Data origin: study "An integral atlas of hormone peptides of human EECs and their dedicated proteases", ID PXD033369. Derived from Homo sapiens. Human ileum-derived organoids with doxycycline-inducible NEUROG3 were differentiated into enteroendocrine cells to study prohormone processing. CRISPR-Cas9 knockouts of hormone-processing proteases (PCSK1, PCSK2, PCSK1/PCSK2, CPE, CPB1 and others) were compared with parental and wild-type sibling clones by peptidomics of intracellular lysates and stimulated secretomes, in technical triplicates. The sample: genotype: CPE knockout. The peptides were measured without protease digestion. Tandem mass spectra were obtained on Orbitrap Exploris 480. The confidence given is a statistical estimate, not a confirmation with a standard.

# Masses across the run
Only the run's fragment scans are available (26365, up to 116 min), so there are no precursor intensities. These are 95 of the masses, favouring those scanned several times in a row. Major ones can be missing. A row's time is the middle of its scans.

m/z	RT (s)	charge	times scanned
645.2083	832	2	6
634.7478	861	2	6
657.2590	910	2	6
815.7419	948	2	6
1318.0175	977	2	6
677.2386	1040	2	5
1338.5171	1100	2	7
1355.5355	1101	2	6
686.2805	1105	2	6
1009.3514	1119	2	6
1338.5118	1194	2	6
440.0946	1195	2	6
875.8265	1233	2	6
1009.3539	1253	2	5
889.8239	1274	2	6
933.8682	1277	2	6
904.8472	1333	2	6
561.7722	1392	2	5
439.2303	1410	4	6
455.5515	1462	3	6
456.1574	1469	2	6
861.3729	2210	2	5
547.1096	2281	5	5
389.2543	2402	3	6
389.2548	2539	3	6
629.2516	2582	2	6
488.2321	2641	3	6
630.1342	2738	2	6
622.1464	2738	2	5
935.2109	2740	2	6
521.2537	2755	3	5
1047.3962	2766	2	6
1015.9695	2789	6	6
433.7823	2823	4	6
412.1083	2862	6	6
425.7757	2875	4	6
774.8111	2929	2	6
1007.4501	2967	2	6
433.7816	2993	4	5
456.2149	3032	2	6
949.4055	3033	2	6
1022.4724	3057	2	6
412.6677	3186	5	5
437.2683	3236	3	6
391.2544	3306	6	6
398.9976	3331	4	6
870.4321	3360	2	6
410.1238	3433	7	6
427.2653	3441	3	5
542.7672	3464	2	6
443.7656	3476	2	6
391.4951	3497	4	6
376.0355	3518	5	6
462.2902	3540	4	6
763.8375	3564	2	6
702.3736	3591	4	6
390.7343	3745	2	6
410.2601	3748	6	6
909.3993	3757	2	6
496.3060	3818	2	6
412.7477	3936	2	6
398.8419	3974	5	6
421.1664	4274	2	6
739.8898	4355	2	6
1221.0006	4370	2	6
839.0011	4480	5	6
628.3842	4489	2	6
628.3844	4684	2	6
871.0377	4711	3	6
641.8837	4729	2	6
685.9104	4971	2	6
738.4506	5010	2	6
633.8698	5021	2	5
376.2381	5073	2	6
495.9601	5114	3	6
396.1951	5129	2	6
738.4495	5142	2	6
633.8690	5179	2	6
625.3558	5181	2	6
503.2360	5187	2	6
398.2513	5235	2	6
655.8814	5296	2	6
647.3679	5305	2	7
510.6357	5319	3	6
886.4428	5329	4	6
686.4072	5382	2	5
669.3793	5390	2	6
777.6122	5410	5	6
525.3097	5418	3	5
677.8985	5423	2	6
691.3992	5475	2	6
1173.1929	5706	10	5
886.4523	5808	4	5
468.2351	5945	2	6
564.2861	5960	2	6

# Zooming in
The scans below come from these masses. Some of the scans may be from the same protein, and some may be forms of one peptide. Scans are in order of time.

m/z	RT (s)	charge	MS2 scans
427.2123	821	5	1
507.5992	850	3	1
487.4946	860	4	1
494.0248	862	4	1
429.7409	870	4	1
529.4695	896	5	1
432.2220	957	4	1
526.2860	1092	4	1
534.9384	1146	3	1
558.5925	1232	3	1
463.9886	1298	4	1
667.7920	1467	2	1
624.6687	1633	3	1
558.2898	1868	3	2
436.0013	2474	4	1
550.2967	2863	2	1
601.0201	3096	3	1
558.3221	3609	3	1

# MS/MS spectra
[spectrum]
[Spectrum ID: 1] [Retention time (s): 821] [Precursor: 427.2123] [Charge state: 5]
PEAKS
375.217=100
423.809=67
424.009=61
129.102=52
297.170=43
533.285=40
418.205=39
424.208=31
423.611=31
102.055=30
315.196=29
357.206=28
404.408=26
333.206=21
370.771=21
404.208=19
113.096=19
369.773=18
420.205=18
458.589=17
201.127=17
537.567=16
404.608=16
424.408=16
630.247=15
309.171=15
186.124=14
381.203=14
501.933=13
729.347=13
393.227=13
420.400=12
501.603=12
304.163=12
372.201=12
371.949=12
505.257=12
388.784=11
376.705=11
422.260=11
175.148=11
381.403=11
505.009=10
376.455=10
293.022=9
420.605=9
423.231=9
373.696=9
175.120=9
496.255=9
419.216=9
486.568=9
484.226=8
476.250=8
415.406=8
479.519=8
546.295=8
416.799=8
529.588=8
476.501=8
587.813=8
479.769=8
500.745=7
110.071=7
Best hit: DDRNEEKRITEAEKNER
Estimated confidence: high
Fragment matches: {"102.055": "immonium E", "175.120": "y1", "304.163": "y2", "373.696": "y6^2+", "381.203": "y15^5+", "381.403": "y15^5+ iso1", "404.208": "y16^5+", "404.408": "y16^5+ iso1", "404.608": "y16^5+ iso2", "418.205": "y3", "423.611": "precursor-H2O^5+", "423.809": "precursor-NH3^5+", "424.009": "precursor-NH3^5+ iso1", "424.208": "precursor-NH3^5+ iso2", "424.408": "precursor-NH3^5+ iso3", "458.589": "y11^3+", "486.568": "b12^3+", "501.603": "y12^3+", "501.933": "y12^3+ iso1", "529.588": "b13^3+", "546.295": "y4", "630.247": "b5", "729.347": "b12^2+"}

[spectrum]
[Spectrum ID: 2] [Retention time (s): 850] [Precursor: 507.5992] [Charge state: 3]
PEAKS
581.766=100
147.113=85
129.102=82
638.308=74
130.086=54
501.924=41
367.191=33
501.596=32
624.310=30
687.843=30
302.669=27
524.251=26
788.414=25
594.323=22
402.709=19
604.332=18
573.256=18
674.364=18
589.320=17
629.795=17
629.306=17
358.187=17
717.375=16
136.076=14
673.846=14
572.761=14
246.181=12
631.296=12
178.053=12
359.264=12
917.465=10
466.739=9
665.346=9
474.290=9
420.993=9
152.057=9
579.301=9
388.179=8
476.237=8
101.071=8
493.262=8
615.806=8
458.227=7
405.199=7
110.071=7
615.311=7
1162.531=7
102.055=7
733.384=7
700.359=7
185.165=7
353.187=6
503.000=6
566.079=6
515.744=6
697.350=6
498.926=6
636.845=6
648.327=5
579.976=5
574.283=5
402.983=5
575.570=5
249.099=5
Best hit: [Gln->pyro-Glu]-QHRAKEAQDDLVK
Estimated confidence: high
Fragment matches: {"101.071": "immonium Q", "102.055": "immonium E", "110.071": "immonium H", "129.102": "y1-H2O", "130.086": "y1-NH3", "147.113": "y1", "246.181": "y2", "249.099": "b2", "302.669": "b5^2+", "358.187": "b6-H2O^2+", "359.264": "y3", "367.191": "b6^2+", "402.709": "b7^2+", "405.199": "b3", "458.227": "b4-H2O", "466.739": "b8^2+", "474.290": "y4", "476.237": "b4", "501.596": "precursor-H2O^3+", "501.924": "precursor-NH3^3+", "515.744": "b9-NH3^2+", "524.251": "b9^2+", "572.761": "b10-H2O^2+", "573.256": "b10-NH3^2+", "581.766": "b10^2+", "589.320": "y5", "604.332": "b5", "629.306": "b11-H2O^2+", "629.795": "b11-NH3^2+", "636.845": "y11^2+", "638.308": "b11^2+", "687.843": "b12^2+", "700.359": "y6-NH3", "717.375": "y6", "788.414": "y7", "917.465": "y8", "1162.531": "b10"}

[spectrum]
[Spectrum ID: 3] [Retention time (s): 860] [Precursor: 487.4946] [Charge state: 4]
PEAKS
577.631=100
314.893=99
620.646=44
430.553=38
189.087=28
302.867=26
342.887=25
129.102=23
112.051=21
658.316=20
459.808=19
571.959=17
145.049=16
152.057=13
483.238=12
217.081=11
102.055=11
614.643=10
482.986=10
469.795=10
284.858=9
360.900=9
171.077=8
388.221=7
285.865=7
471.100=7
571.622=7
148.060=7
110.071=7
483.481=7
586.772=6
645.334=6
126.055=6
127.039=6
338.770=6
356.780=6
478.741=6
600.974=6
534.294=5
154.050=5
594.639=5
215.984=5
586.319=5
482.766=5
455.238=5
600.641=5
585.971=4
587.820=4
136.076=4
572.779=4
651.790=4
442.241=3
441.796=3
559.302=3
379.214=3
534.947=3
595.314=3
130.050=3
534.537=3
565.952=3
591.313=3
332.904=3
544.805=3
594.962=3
Best hit: SEGIRDDRNEEKRITE
Estimated confidence: fairly high
Fragment matches: {"102.055": "immonium E", "130.050": "y1-H2O", "148.060": "y1", "189.087": "a2", "217.081": "b2", "379.214": "y6-H2O^2+", "388.221": "y6^2+", "430.553": "y10^3+", "442.241": "GIRD internal", "482.986": "precursor-H2O^4+", "483.238": "precursor-NH3^4+", "577.631": "y14^3+", "586.772": "b10^2+", "587.820": "y9^2+", "600.641": "b15^3+", "600.974": "b15^3+ iso1", "620.646": "y15^3+", "645.334": "y10^2+", "658.316": "b6"}

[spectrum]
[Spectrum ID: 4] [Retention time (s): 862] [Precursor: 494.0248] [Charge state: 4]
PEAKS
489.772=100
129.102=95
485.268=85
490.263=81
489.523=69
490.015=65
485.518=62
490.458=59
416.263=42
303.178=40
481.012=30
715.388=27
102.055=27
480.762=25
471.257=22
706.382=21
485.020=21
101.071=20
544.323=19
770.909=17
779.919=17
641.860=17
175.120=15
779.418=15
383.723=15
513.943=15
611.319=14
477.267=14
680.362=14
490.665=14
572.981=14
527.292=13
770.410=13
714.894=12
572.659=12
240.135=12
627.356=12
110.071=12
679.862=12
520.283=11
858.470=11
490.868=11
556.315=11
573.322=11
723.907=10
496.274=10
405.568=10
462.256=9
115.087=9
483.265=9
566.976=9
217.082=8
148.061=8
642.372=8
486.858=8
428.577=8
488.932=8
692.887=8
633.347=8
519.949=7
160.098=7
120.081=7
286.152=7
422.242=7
Best hit: EKTKKAERELSEQIQR
Estimated confidence: fairly high
Fragment matches: {"101.071": "immonium Q", "102.055": "a1", "175.120": "y1", "240.135": "b2-H2O", "286.152": "y2-NH3", "303.178": "y2", "416.263": "y3", "477.267": "b12^3+", "489.523": "precursor-H2O^4+", "489.772": "precursor-NH3^4+", "496.274": "y12^3+", "519.949": "b13^3+", "520.283": "b13^3+ iso1", "527.292": "y4-NH3", "544.323": "y4", "572.659": "y14^3+", "641.860": "b11-H2O^2+", "679.862": "y11^2+", "680.362": "y11^2+ iso1", "706.382": "b12-H2O^2+", "715.388": "b12^2+", "770.410": "b13-H2O^2+", "770.909": "b13-NH3^2+", "779.418": "b13^2+", "779.919": "b13^2+ iso1", "858.470": "y14^2+"}

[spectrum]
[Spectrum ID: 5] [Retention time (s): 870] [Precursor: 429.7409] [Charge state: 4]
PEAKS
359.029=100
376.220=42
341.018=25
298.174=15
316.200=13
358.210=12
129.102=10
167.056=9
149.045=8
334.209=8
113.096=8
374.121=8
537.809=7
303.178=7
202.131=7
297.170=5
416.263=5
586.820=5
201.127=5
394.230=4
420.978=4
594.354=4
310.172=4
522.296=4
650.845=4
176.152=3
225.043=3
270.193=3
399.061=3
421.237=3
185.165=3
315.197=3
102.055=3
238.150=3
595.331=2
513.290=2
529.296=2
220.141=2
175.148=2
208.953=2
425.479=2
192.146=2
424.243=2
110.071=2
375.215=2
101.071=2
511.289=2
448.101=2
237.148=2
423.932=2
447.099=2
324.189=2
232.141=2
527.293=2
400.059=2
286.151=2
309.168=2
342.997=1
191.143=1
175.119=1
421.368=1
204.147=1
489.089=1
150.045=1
Compared with scan 4, the neutral mass is about 257.14 Da lighter. The peaks in common include scan 4's y1, y2 and y3. Shifted by that mass, divided by the ion's charge: that scan's b12^2+ to 586.820 (b10^2+ here), b13^2+ to 650.845 (b11^2+ here).
Best hit: TKKAERELSEQIQR
Estimated confidence: fairly high
Fragment matches: {"101.071": "immonium Q", "102.055": "immonium E", "175.119": "y1", "286.151": "y2-NH3", "303.178": "y2", "416.263": "y3", "425.479": "precursor-NH3^4+", "513.290": "b9-H2O^2+", "522.296": "b9^2+", "527.293": "y4-NH3", "586.820": "b10^2+", "650.845": "b11^2+"}

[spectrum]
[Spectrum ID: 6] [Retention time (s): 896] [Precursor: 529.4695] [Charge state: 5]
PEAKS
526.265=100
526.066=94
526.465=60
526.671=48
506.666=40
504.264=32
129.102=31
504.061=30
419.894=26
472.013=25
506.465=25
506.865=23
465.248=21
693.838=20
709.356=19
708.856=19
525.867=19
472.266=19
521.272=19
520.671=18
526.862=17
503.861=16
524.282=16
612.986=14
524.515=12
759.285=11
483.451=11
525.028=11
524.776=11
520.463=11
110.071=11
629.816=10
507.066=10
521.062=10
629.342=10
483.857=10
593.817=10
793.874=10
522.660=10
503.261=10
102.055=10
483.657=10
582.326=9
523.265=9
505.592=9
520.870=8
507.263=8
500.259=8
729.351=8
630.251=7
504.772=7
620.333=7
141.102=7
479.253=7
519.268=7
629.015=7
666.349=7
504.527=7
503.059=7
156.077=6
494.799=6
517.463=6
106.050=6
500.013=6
Relative to scan 1, the neutral mass is about 511.29 Da heavier. Recurring here: that scan's b5 and b12^2+. Shifted by that mass, divided by the ion's charge: that scan's y6^2+ to 629.342 (y10^2+ here), y11^3+ to 629.015 (y15^3+ here), y16^5+ to 506.465 (y20^5+ here).
Best hit: DDRNEEKRITEAEKNERVQRQ
Estimated confidence: fairly high
Fragment matches: {"102.055": "immonium E", "419.894": "y10^3+", "465.248": "y7^2+", "506.465": "y20^5+", "506.666": "y20^5+ iso1", "506.865": "y20^5+ iso2", "507.066": "y20^5+ iso3", "525.867": "precursor-H2O^5+", "526.066": "precursor-NH3^5+", "526.265": "precursor-NH3^5+ iso1", "526.465": "precursor-NH3^5+ iso2", "526.671": "precursor-NH3^5+ iso3", "593.817": "y9^2+", "620.333": "y10-H2O^2+", "629.015": "y15^3+", "629.342": "y10^2+", "630.251": "b5", "693.838": "b11^2+", "729.351": "b12^2+", "759.285": "b6", "793.874": "b13^2+"}

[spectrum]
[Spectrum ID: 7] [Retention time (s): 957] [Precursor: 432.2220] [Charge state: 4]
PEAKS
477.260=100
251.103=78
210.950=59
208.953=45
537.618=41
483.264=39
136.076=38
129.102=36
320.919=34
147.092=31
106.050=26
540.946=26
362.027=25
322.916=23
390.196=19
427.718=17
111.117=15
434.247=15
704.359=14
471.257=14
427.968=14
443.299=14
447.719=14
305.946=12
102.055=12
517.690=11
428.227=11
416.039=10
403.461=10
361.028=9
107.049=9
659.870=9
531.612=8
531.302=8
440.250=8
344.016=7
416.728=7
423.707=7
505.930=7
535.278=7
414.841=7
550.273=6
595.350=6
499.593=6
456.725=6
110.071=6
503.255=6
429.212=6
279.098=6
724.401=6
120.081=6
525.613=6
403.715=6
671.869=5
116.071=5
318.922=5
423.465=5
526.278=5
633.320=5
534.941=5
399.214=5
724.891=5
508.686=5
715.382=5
Best hit: DYEEKTKKAERELS
Estimated confidence: high
Fragment matches: {"102.055": "immonium E", "106.050": "y1", "136.076": "immonium Y", "251.103": "a2", "279.098": "b2", "416.728": "y7^2+", "427.718": "precursor-H2O^4+", "427.968": "precursor-NH3^4+", "440.250": "y11^3+", "447.719": "b7^2+", "483.264": "y12^3+", "503.255": "b12^3+", "531.302": "y9^2+", "537.618": "y13^3+", "540.946": "b13^3+", "595.350": "y10^2+", "633.320": "y5", "659.870": "y11^2+", "704.359": "y6", "715.382": "y12-H2O^2+"}

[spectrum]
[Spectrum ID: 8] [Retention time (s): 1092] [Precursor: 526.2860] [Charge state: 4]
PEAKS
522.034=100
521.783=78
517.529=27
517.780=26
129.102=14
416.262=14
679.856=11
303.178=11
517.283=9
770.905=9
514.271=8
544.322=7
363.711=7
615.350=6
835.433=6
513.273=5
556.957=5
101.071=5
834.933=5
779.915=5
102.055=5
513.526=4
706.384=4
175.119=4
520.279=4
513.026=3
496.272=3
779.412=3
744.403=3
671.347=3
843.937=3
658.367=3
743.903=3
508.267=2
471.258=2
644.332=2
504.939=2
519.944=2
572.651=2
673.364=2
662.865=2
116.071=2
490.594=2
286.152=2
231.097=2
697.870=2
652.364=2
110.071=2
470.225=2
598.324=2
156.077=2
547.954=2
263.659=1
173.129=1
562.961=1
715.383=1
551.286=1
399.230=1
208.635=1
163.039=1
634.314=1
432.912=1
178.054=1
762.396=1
Against scan 4, the neutral mass is about 129.04 Da heavier. Recurring here: that scan's y1, y2, y3, y4, y11^2+, y12^3+ and y14^3+. Shifted by that mass, divided by the ion's charge: scan 4's b12^2+ to 779.915 (b13^2+ here), b12^3+ to 520.279 (b13^3+ here), b13^2+ to 843.937 (b14^2+ here), b13^3+ to 562.961 (b14^3+ here).
Best hit: EEKTKKAERELSEQIQR
Estimated confidence: high
Fragment matches: {"101.071": "immonium Q", "102.055": "a1", "175.119": "y1", "208.635": "y3^2+", "231.097": "a2", "286.152": "y2-NH3", "303.178": "y2", "363.711": "b6-H2O^2+", "416.262": "y3", "470.225": "b4-H2O", "496.272": "y12^3+", "520.279": "b13^3+", "521.783": "precursor-H2O^4+", "522.034": "precursor-NH3^4+", "544.322": "y4", "562.961": "b14^3+", "572.651": "y14^3+", "598.324": "b5-H2O", "615.350": "y15^3+", "644.332": "y10^2+", "658.367": "y16^3+", "662.865": "b11-H2O^2+", "671.347": "y11-NH3^2+", "673.364": "y5", "679.856": "y11^2+", "706.384": "b12-H2O^2+", "715.383": "b12^2+", "743.903": "y12^2+", "744.403": "y12^2+ iso1", "770.905": "b13-H2O^2+", "779.915": "b13^2+", "834.933": "b14-H2O^2+", "835.433": "b14-H2O^2+ iso1", "843.937": "b14^2+"}

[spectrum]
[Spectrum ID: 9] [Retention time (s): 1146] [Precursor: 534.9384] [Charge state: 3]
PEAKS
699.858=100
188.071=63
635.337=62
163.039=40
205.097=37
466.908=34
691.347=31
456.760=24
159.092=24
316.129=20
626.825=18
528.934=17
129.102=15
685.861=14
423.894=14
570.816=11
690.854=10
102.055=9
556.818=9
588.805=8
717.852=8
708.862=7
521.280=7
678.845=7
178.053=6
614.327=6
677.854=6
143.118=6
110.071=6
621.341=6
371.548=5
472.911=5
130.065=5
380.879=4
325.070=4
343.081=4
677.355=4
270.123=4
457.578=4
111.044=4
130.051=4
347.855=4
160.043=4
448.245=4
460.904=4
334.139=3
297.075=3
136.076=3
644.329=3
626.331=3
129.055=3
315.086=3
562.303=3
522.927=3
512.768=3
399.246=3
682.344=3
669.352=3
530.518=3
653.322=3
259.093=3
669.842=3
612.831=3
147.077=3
Best hit: ARRRKEDEVEEW
Estimated confidence: high
Fragment matches: {"102.055": "immonium E", "159.092": "immonium W", "205.097": "y1", "259.093": "EE internal", "316.129": "y2-H2O", "334.139": "y2", "399.246": "b6^2+", "448.245": "b7-NH3^2+", "456.760": "b7^2+", "512.768": "b8-NH3^2+", "521.280": "b8^2+", "528.934": "precursor-H2O^3+", "562.303": "b9-NH3^2+", "570.816": "b9^2+", "626.331": "b10-H2O^2+", "626.825": "b10-NH3^2+", "635.337": "b10^2+", "690.854": "b11-H2O^2+", "691.347": "b11-NH3^2+", "699.858": "b11^2+"}

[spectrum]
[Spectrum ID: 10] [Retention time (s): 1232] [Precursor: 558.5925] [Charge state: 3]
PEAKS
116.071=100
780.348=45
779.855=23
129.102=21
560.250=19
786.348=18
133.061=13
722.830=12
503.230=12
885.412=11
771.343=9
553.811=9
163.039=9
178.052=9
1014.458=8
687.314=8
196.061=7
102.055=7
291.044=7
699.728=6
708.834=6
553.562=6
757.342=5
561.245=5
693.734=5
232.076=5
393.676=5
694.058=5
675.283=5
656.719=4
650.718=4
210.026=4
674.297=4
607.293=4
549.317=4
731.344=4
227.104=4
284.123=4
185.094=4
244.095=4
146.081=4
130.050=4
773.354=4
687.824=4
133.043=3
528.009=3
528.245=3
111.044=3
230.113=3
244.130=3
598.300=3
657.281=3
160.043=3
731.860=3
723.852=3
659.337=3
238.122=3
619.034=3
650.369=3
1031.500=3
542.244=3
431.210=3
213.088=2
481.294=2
Best hit: KDC[Carbamidomethyl]VGPEVEKAC[Carbamidomethyl]ANP
Estimated confidence: high
Fragment matches: {"102.055": "immonium E", "116.071": "y1", "133.043": "immonium C(cam)", "213.088": "y2-NH3", "227.104": "b2-NH3", "230.113": "y2", "232.076": "AC[Carbamidomethyl] internal", "244.130": "b2", "284.123": "y3-NH3", "393.676": "b7^2+", "431.210": "KAC[Carbamidomethyl]A internal", "503.230": "b4", "542.244": "b5-H2O", "560.250": "b5", "598.300": "b11-H2O^2+", "607.293": "b11^2+", "687.314": "b12^2+", "722.830": "b13^2+", "771.343": "y7-H2O", "779.855": "b14^2+", "786.348": "b7", "885.412": "b8", "1014.458": "b9"}

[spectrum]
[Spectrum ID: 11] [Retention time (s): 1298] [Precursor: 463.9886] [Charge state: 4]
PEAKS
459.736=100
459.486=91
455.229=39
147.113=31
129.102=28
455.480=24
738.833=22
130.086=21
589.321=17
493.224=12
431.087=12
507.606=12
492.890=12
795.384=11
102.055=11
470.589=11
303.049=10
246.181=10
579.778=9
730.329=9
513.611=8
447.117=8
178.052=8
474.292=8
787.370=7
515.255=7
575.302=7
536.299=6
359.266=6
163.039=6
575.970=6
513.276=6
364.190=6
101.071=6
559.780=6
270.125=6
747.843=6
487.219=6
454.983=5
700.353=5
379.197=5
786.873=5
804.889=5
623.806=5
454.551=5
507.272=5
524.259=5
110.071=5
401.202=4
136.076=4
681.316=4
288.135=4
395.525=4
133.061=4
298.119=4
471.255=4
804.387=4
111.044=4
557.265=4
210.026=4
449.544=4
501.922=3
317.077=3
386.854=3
Compared with scan 2, the neutral mass is about 332.15 Da heavier. Recurring here: that scan's y1, y2, y3, y4 and y5. Shifted by that mass, divided by the ion's charge: scan 2's b10^2+ to 747.843 (b12^2+ here), b11^2+ to 804.387 (b13^2+ here).
Best hit: EWQHRAKEAQDDLVK
Estimated confidence: high
Fragment matches: {"101.071": "immonium Q", "102.055": "a1", "110.071": "immonium H", "129.102": "y1-H2O", "130.086": "y1-NH3", "147.113": "y1", "246.181": "y2", "288.135": "a2", "298.119": "b2-H2O", "359.266": "y3", "459.486": "precursor-H2O^4+", "459.736": "precursor-NH3^4+", "470.589": "y12^3+", "474.292": "y4", "513.276": "y13^3+", "513.611": "y13^3+ iso1", "524.259": "b8-H2O^2+", "559.780": "b9-H2O^2+", "575.302": "y14^3+", "589.321": "y5", "623.806": "b10-H2O^2+", "681.316": "b11-H2O^2+", "700.353": "y6-NH3", "738.833": "b12-H2O^2+", "747.843": "b12^2+", "795.384": "b13-H2O^2+", "804.387": "b13^2+", "804.889": "b13^2+ iso1"}

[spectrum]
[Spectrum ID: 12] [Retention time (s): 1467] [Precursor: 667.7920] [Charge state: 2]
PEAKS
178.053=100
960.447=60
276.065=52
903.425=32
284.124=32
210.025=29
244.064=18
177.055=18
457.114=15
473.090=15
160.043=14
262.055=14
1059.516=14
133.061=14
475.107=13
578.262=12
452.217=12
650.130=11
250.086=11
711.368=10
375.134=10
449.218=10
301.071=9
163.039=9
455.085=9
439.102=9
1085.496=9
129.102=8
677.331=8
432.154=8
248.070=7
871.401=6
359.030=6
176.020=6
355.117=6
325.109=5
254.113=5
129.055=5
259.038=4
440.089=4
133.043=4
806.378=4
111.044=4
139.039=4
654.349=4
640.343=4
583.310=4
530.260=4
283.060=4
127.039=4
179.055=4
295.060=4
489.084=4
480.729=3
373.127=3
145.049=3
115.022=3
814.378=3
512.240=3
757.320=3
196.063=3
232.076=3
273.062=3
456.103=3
Best hit: DC[Carbamidomethyl]VGPEVEKAC[Carbamidomethyl]A
Estimated confidence: high
Fragment matches: {"133.043": "immonium C(cam)", "232.076": "y2-H2O", "248.070": "a2", "250.086": "y2", "276.065": "b2", "284.124": "GPE internal", "375.134": "b3", "432.154": "b4", "449.218": "y4", "452.217": "y8^2+", "480.729": "y9^2+", "530.260": "y10^2+", "578.262": "y5", "583.310": "PEVEK internal", "654.349": "PEVEKA internal", "677.331": "y6", "757.320": "b7", "806.378": "y7", "903.425": "y8", "960.447": "y9", "1059.516": "y10", "1085.496": "b10"}

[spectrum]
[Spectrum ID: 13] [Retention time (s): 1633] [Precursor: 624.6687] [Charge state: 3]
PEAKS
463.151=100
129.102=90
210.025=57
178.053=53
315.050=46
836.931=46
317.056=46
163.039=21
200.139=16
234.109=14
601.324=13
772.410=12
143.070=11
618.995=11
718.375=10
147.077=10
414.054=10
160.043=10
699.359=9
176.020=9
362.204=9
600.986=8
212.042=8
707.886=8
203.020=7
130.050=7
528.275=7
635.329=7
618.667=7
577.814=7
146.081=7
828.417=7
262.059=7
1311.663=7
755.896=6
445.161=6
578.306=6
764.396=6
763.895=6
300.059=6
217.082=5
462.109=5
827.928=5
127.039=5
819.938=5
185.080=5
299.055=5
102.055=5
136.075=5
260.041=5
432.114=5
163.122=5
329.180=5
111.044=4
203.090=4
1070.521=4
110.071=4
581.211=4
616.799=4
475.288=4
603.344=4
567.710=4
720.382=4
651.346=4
Best hit: AKEELERQAVDQIKSQ
Estimated confidence: high
Fragment matches: {"102.055": "immonium E", "130.050": "y1-NH3", "147.077": "y1", "200.139": "b2", "217.082": "y2-NH3", "234.109": "y2", "329.180": "b3", "362.204": "y3", "475.288": "y4", "528.275": "b9^2+", "577.814": "b10^2+", "578.306": "y10-NH3^2+", "600.986": "y15^3+", "601.324": "y15^3+ iso1", "603.344": "y5", "618.667": "precursor-H2O^3+", "618.995": "precursor-NH3^3+", "635.329": "b11^2+", "651.346": "y11^2+", "699.359": "b12^2+", "707.886": "y12^2+", "718.375": "y6", "755.896": "b13^2+", "763.895": "y13-NH3^2+", "764.396": "y13-NH3^2+ iso1", "772.410": "y13^2+", "819.938": "b14^2+", "827.928": "y14-H2O^2+", "828.417": "y14-NH3^2+", "836.931": "y14^2+"}

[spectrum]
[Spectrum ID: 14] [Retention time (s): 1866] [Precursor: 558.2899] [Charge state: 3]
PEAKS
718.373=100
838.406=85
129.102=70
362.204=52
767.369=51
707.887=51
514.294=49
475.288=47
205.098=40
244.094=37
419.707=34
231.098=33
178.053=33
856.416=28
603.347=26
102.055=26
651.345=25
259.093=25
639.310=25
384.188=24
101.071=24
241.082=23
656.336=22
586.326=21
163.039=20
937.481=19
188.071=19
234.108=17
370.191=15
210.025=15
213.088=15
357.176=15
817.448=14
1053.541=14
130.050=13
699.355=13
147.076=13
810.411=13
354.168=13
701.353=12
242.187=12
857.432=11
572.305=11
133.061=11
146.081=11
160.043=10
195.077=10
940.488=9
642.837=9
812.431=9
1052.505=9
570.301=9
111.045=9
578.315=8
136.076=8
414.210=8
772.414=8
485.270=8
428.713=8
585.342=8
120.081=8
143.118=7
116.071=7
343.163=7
Relative to scan 13, the neutral mass is about 199.14 Da lighter. Shared peaks include scan 13's y2, y3, y4, y5, y6, y11^2+, y12^2+ and y13^2+. Moved by the same mass, divided by the ion's charge: scan 13's b9^2+ to 428.713 (b7^2+ here), b13^2+ to 656.336 (b11^2+ here).
Best hit: EELERQAVDQIKSQ
Estimated confidence: high
Fragment matches: {"101.071": "immonium Q", "102.055": "a1", "130.050": "y1-NH3", "147.076": "y1", "231.098": "a2", "234.108": "y2", "241.082": "b2-H2O", "242.187": "IK internal", "244.094": "DQ internal", "259.093": "b2", "343.163": "VDQ internal", "354.168": "b3-H2O", "357.176": "DQI internal", "362.204": "y3", "384.188": "b6-H2O^2+", "414.210": "ERQ internal", "419.707": "b7-H2O^2+", "428.713": "b7^2+", "475.288": "y4", "485.270": "DQIK internal", "578.315": "y10-NH3^2+", "585.342": "y5-H2O", "586.326": "y5-NH3", "603.347": "y5", "639.310": "b5-H2O", "642.837": "y11-NH3^2+", "651.345": "y11^2+", "656.336": "b11^2+", "701.353": "y6-NH3", "707.887": "y12^2+", "718.373": "y6", "767.369": "b6-H2O", "772.414": "y13^2+", "817.448": "y7", "838.406": "b7-H2O", "856.416": "b7", "937.481": "b8-H2O", "1052.505": "b9-H2O"}

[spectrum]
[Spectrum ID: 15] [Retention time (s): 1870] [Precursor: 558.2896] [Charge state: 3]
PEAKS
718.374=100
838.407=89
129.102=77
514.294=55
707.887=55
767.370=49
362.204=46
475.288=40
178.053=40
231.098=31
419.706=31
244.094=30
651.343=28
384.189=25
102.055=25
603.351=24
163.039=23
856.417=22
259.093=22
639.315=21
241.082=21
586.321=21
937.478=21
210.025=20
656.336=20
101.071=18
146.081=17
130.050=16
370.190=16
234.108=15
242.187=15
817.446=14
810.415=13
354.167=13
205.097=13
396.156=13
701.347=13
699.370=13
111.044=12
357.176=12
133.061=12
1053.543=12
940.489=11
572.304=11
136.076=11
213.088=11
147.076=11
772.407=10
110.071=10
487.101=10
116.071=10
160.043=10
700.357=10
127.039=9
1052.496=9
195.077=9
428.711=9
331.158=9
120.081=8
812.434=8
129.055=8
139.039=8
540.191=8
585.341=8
Same precursor as scan 14 and at about the same time. Recurring here: scan 14's y3, y4, y5, y6, y7, y11^2+, y12^2+ and y13^2+.
Best hit: EELERQAVDQIKSQ
Estimated confidence: high
Fragment matches: {"101.071": "immonium Q", "102.055": "a1", "130.050": "y1-NH3", "147.076": "y1", "231.098": "a2", "234.108": "y2", "241.082": "b2-H2O", "242.187": "IK internal", "244.094": "DQ internal", "259.093": "b2", "354.167": "b3-H2O", "357.176": "DQI internal", "362.204": "y3", "384.189": "b6-H2O^2+", "419.706": "b7-H2O^2+", "428.711": "b7^2+", "475.288": "y4", "585.341": "y5-H2O", "586.321": "y5-NH3", "603.351": "y5", "639.315": "b5-H2O", "651.343": "y11^2+", "656.336": "b11^2+", "699.370": "y12-NH3^2+", "700.357": "y6-H2O", "701.347": "y6-NH3", "707.887": "y12^2+", "718.374": "y6", "767.370": "b6-H2O", "772.407": "y13^2+", "817.446": "y7", "838.407": "b7-H2O", "856.417": "b7", "937.478": "b8-H2O", "1052.496": "b9-H2O"}

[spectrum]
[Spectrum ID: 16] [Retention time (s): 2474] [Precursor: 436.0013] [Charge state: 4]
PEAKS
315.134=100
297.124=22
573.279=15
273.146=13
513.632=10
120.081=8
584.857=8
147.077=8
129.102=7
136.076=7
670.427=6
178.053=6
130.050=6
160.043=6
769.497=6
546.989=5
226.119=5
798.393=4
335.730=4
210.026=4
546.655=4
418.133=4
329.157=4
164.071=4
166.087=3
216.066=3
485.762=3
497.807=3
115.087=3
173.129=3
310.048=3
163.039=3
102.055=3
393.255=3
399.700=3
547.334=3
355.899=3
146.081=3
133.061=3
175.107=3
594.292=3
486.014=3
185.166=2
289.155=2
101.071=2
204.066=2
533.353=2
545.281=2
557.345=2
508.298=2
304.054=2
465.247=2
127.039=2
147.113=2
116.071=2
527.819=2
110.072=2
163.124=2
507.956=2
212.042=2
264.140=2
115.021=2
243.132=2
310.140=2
Best hit: DGRPFPQVIKSKGGVVG
Estimated confidence: fairly high
Fragment matches: {"101.071": "immonium Q", "120.081": "immonium F", "175.107": "y2", "329.157": "b3", "399.700": "b7^2+", "527.819": "y11-NH3^2+", "545.281": "a5", "573.279": "b5", "584.857": "y12^2+", "798.393": "b7"}

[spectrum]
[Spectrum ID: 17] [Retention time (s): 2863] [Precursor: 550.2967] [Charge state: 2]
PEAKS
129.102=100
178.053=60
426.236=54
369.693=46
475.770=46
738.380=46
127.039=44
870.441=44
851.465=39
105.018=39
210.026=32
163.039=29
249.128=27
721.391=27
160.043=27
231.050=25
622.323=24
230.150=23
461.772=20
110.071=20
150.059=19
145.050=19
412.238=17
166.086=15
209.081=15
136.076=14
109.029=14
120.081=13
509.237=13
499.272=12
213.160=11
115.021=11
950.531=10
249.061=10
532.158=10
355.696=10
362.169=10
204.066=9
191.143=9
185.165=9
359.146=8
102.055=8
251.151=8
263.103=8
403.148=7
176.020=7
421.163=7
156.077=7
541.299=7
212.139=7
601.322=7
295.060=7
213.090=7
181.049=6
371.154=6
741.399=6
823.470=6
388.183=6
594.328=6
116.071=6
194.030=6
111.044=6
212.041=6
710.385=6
Best hit: TKEELHLVM
Estimated confidence: high
Fragment matches: {"102.055": "immonium E", "110.071": "immonium H", "150.059": "y1", "212.139": "b2-H2O", "230.150": "b2", "249.128": "y2", "369.693": "b6^2+", "426.236": "b7^2+", "475.770": "b8^2+", "499.272": "y4", "509.237": "EELH internal", "601.322": "b5", "710.385": "a6", "738.380": "b6", "741.399": "y6", "823.470": "a7", "851.465": "b7", "870.441": "y7", "950.531": "b8"}

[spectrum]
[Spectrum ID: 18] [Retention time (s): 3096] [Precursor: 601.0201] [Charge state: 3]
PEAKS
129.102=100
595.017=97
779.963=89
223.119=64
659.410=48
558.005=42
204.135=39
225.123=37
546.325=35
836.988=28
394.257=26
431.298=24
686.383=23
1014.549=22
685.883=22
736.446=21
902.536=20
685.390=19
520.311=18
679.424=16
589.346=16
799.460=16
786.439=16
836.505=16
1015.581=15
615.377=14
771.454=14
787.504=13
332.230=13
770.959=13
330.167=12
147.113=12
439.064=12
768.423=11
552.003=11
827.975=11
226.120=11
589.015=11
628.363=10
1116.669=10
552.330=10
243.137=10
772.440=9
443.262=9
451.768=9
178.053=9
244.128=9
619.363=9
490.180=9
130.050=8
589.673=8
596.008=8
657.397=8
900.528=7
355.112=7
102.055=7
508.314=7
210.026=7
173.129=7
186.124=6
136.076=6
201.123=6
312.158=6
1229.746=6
Best hit: [Acetyl]-SLSNKLTLDKLDVKGK
Estimated confidence: high
Fragment matches: {"102.055": "a1", "129.102": "y1-H2O", "130.050": "b1", "147.113": "y1", "173.129": "LS-CO internal", "186.124": "y2-H2O", "201.123": "LS internal", "204.135": "y2", "225.123": "b2-H2O", "243.137": "b2", "244.128": "DK internal", "312.158": "b3-H2O", "330.167": "b3", "332.230": "y3", "394.257": "y7^2+", "431.298": "y4", "443.262": "y8-NH3^2+", "451.768": "y8^2+", "508.314": "y9^2+", "520.311": "y14^3+", "546.325": "y5", "558.005": "y15^3+", "595.017": "precursor-H2O^3+", "615.377": "y11^2+", "619.363": "b11-H2O^2+", "628.363": "b11^2+", "657.397": "a6", "659.410": "y6", "679.424": "y12^2+", "685.390": "b6", "685.883": "b12^2+", "686.383": "b12^2+ iso1", "736.446": "y13^2+", "768.423": "b7-H2O", "770.959": "y14-H2O^2+", "771.454": "y14-NH3^2+", "779.963": "y14^2+", "786.439": "b7", "787.504": "y7", "799.460": "b14^2+", "827.975": "b15^2+", "836.505": "y15^2+", "902.536": "y8", "1014.549": "b9", "1116.669": "y10", "1229.746": "y11"}

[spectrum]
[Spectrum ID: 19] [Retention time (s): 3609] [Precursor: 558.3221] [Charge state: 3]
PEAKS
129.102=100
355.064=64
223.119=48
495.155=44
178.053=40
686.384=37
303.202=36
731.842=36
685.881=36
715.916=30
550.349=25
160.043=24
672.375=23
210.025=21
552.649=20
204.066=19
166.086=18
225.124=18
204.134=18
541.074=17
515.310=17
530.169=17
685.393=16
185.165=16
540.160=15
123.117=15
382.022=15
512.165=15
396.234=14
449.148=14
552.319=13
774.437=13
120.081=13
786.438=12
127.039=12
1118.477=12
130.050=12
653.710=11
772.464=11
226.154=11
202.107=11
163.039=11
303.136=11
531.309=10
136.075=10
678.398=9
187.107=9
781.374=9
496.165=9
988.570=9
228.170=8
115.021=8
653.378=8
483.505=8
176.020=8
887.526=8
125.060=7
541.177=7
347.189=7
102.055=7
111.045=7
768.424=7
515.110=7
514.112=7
Compared with scan 18, this peptide measures about 128.09 Da lighter. The peaks in common include scan 18's b1, b6, b7 and b12^2+. Shifted by that mass: scan 18's y3 to 204.134 (y2 here), y4 to 303.202 (y3 here), y6 to 531.309 (y5 here), y8 to 774.437 (y7 here), y10 to 988.570 (y9 here).
Best hit: [Acetyl]-SLSNKLTLDKLDVKG
Estimated confidence: high
Fragment matches: {"102.055": "a1", "130.050": "b1", "187.107": "y2-NH3", "204.134": "y2", "225.124": "b2-H2O", "303.202": "y3", "515.310": "y14^3+", "531.309": "y5", "552.319": "precursor-H2O^3+", "552.649": "precursor-NH3^3+", "685.393": "b6", "685.881": "b12^2+", "686.384": "b12^2+ iso1", "715.916": "y13^2+", "768.424": "b7-H2O", "772.464": "y14^2+", "774.437": "y7", "786.438": "b7", "887.526": "y8", "988.570": "y9"}

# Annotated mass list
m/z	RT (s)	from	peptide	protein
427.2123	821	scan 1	DDRNEEKRITEAEKNER	EZR
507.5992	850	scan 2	[Gln->pyro-Glu]-QHRAKEAQDDLVK	EZR
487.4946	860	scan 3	SEGIRDDRNEEKRITE	EZR
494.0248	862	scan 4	EKTKKAERELSEQIQR	EZR
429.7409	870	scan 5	TKKAERELSEQIQR	EZR
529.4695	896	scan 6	DDRNEEKRITEAEKNERVQRQ	EZR
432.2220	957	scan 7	DYEEKTKKAERELS	EZR
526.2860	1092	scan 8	EEKTKKAERELSEQIQR	EZR
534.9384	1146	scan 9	ARRRKEDEVEEW	EZR
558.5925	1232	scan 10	KDC[Carbamidomethyl]VGPEVEKAC[Carbamidomethyl]ANP	PGK1
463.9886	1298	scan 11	EWQHRAKEAQDDLVK	EZR
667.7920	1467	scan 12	DC[Carbamidomethyl]VGPEVEKAC[Carbamidomethyl]A	PGK1
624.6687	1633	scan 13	AKEELERQAVDQIKSQ	EZR
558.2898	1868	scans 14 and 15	EELERQAVDQIKSQ	EZR
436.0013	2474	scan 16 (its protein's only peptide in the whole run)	DGRPFPQVIKSKGGVVG	ALDOA (rests on one peptide)
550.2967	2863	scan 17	TKEELHLVM	EZR
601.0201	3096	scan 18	[Acetyl]-SLSNKLTLDKLDVKGK	PGK1
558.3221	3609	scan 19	[Acetyl]-SLSNKLTLDKLDVKG	PGK1

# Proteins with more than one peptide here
- Scans 1, 2, 3, 4, 5, 6, 7, 8, 9, 11, 13, 14, 15 and 17: 13 peptides of Ezrin (EZR, P15311). These scans cover residues 353-371, 399-414, 434-467 and 505-530 of its 586 residues.
- Scans 10, 12, 18 and 19: 4 peptides of Phosphoglycerate kinase 1 (PGK1, P00558). These scans cover residues 2-17 and 97-111 of its 417 residues.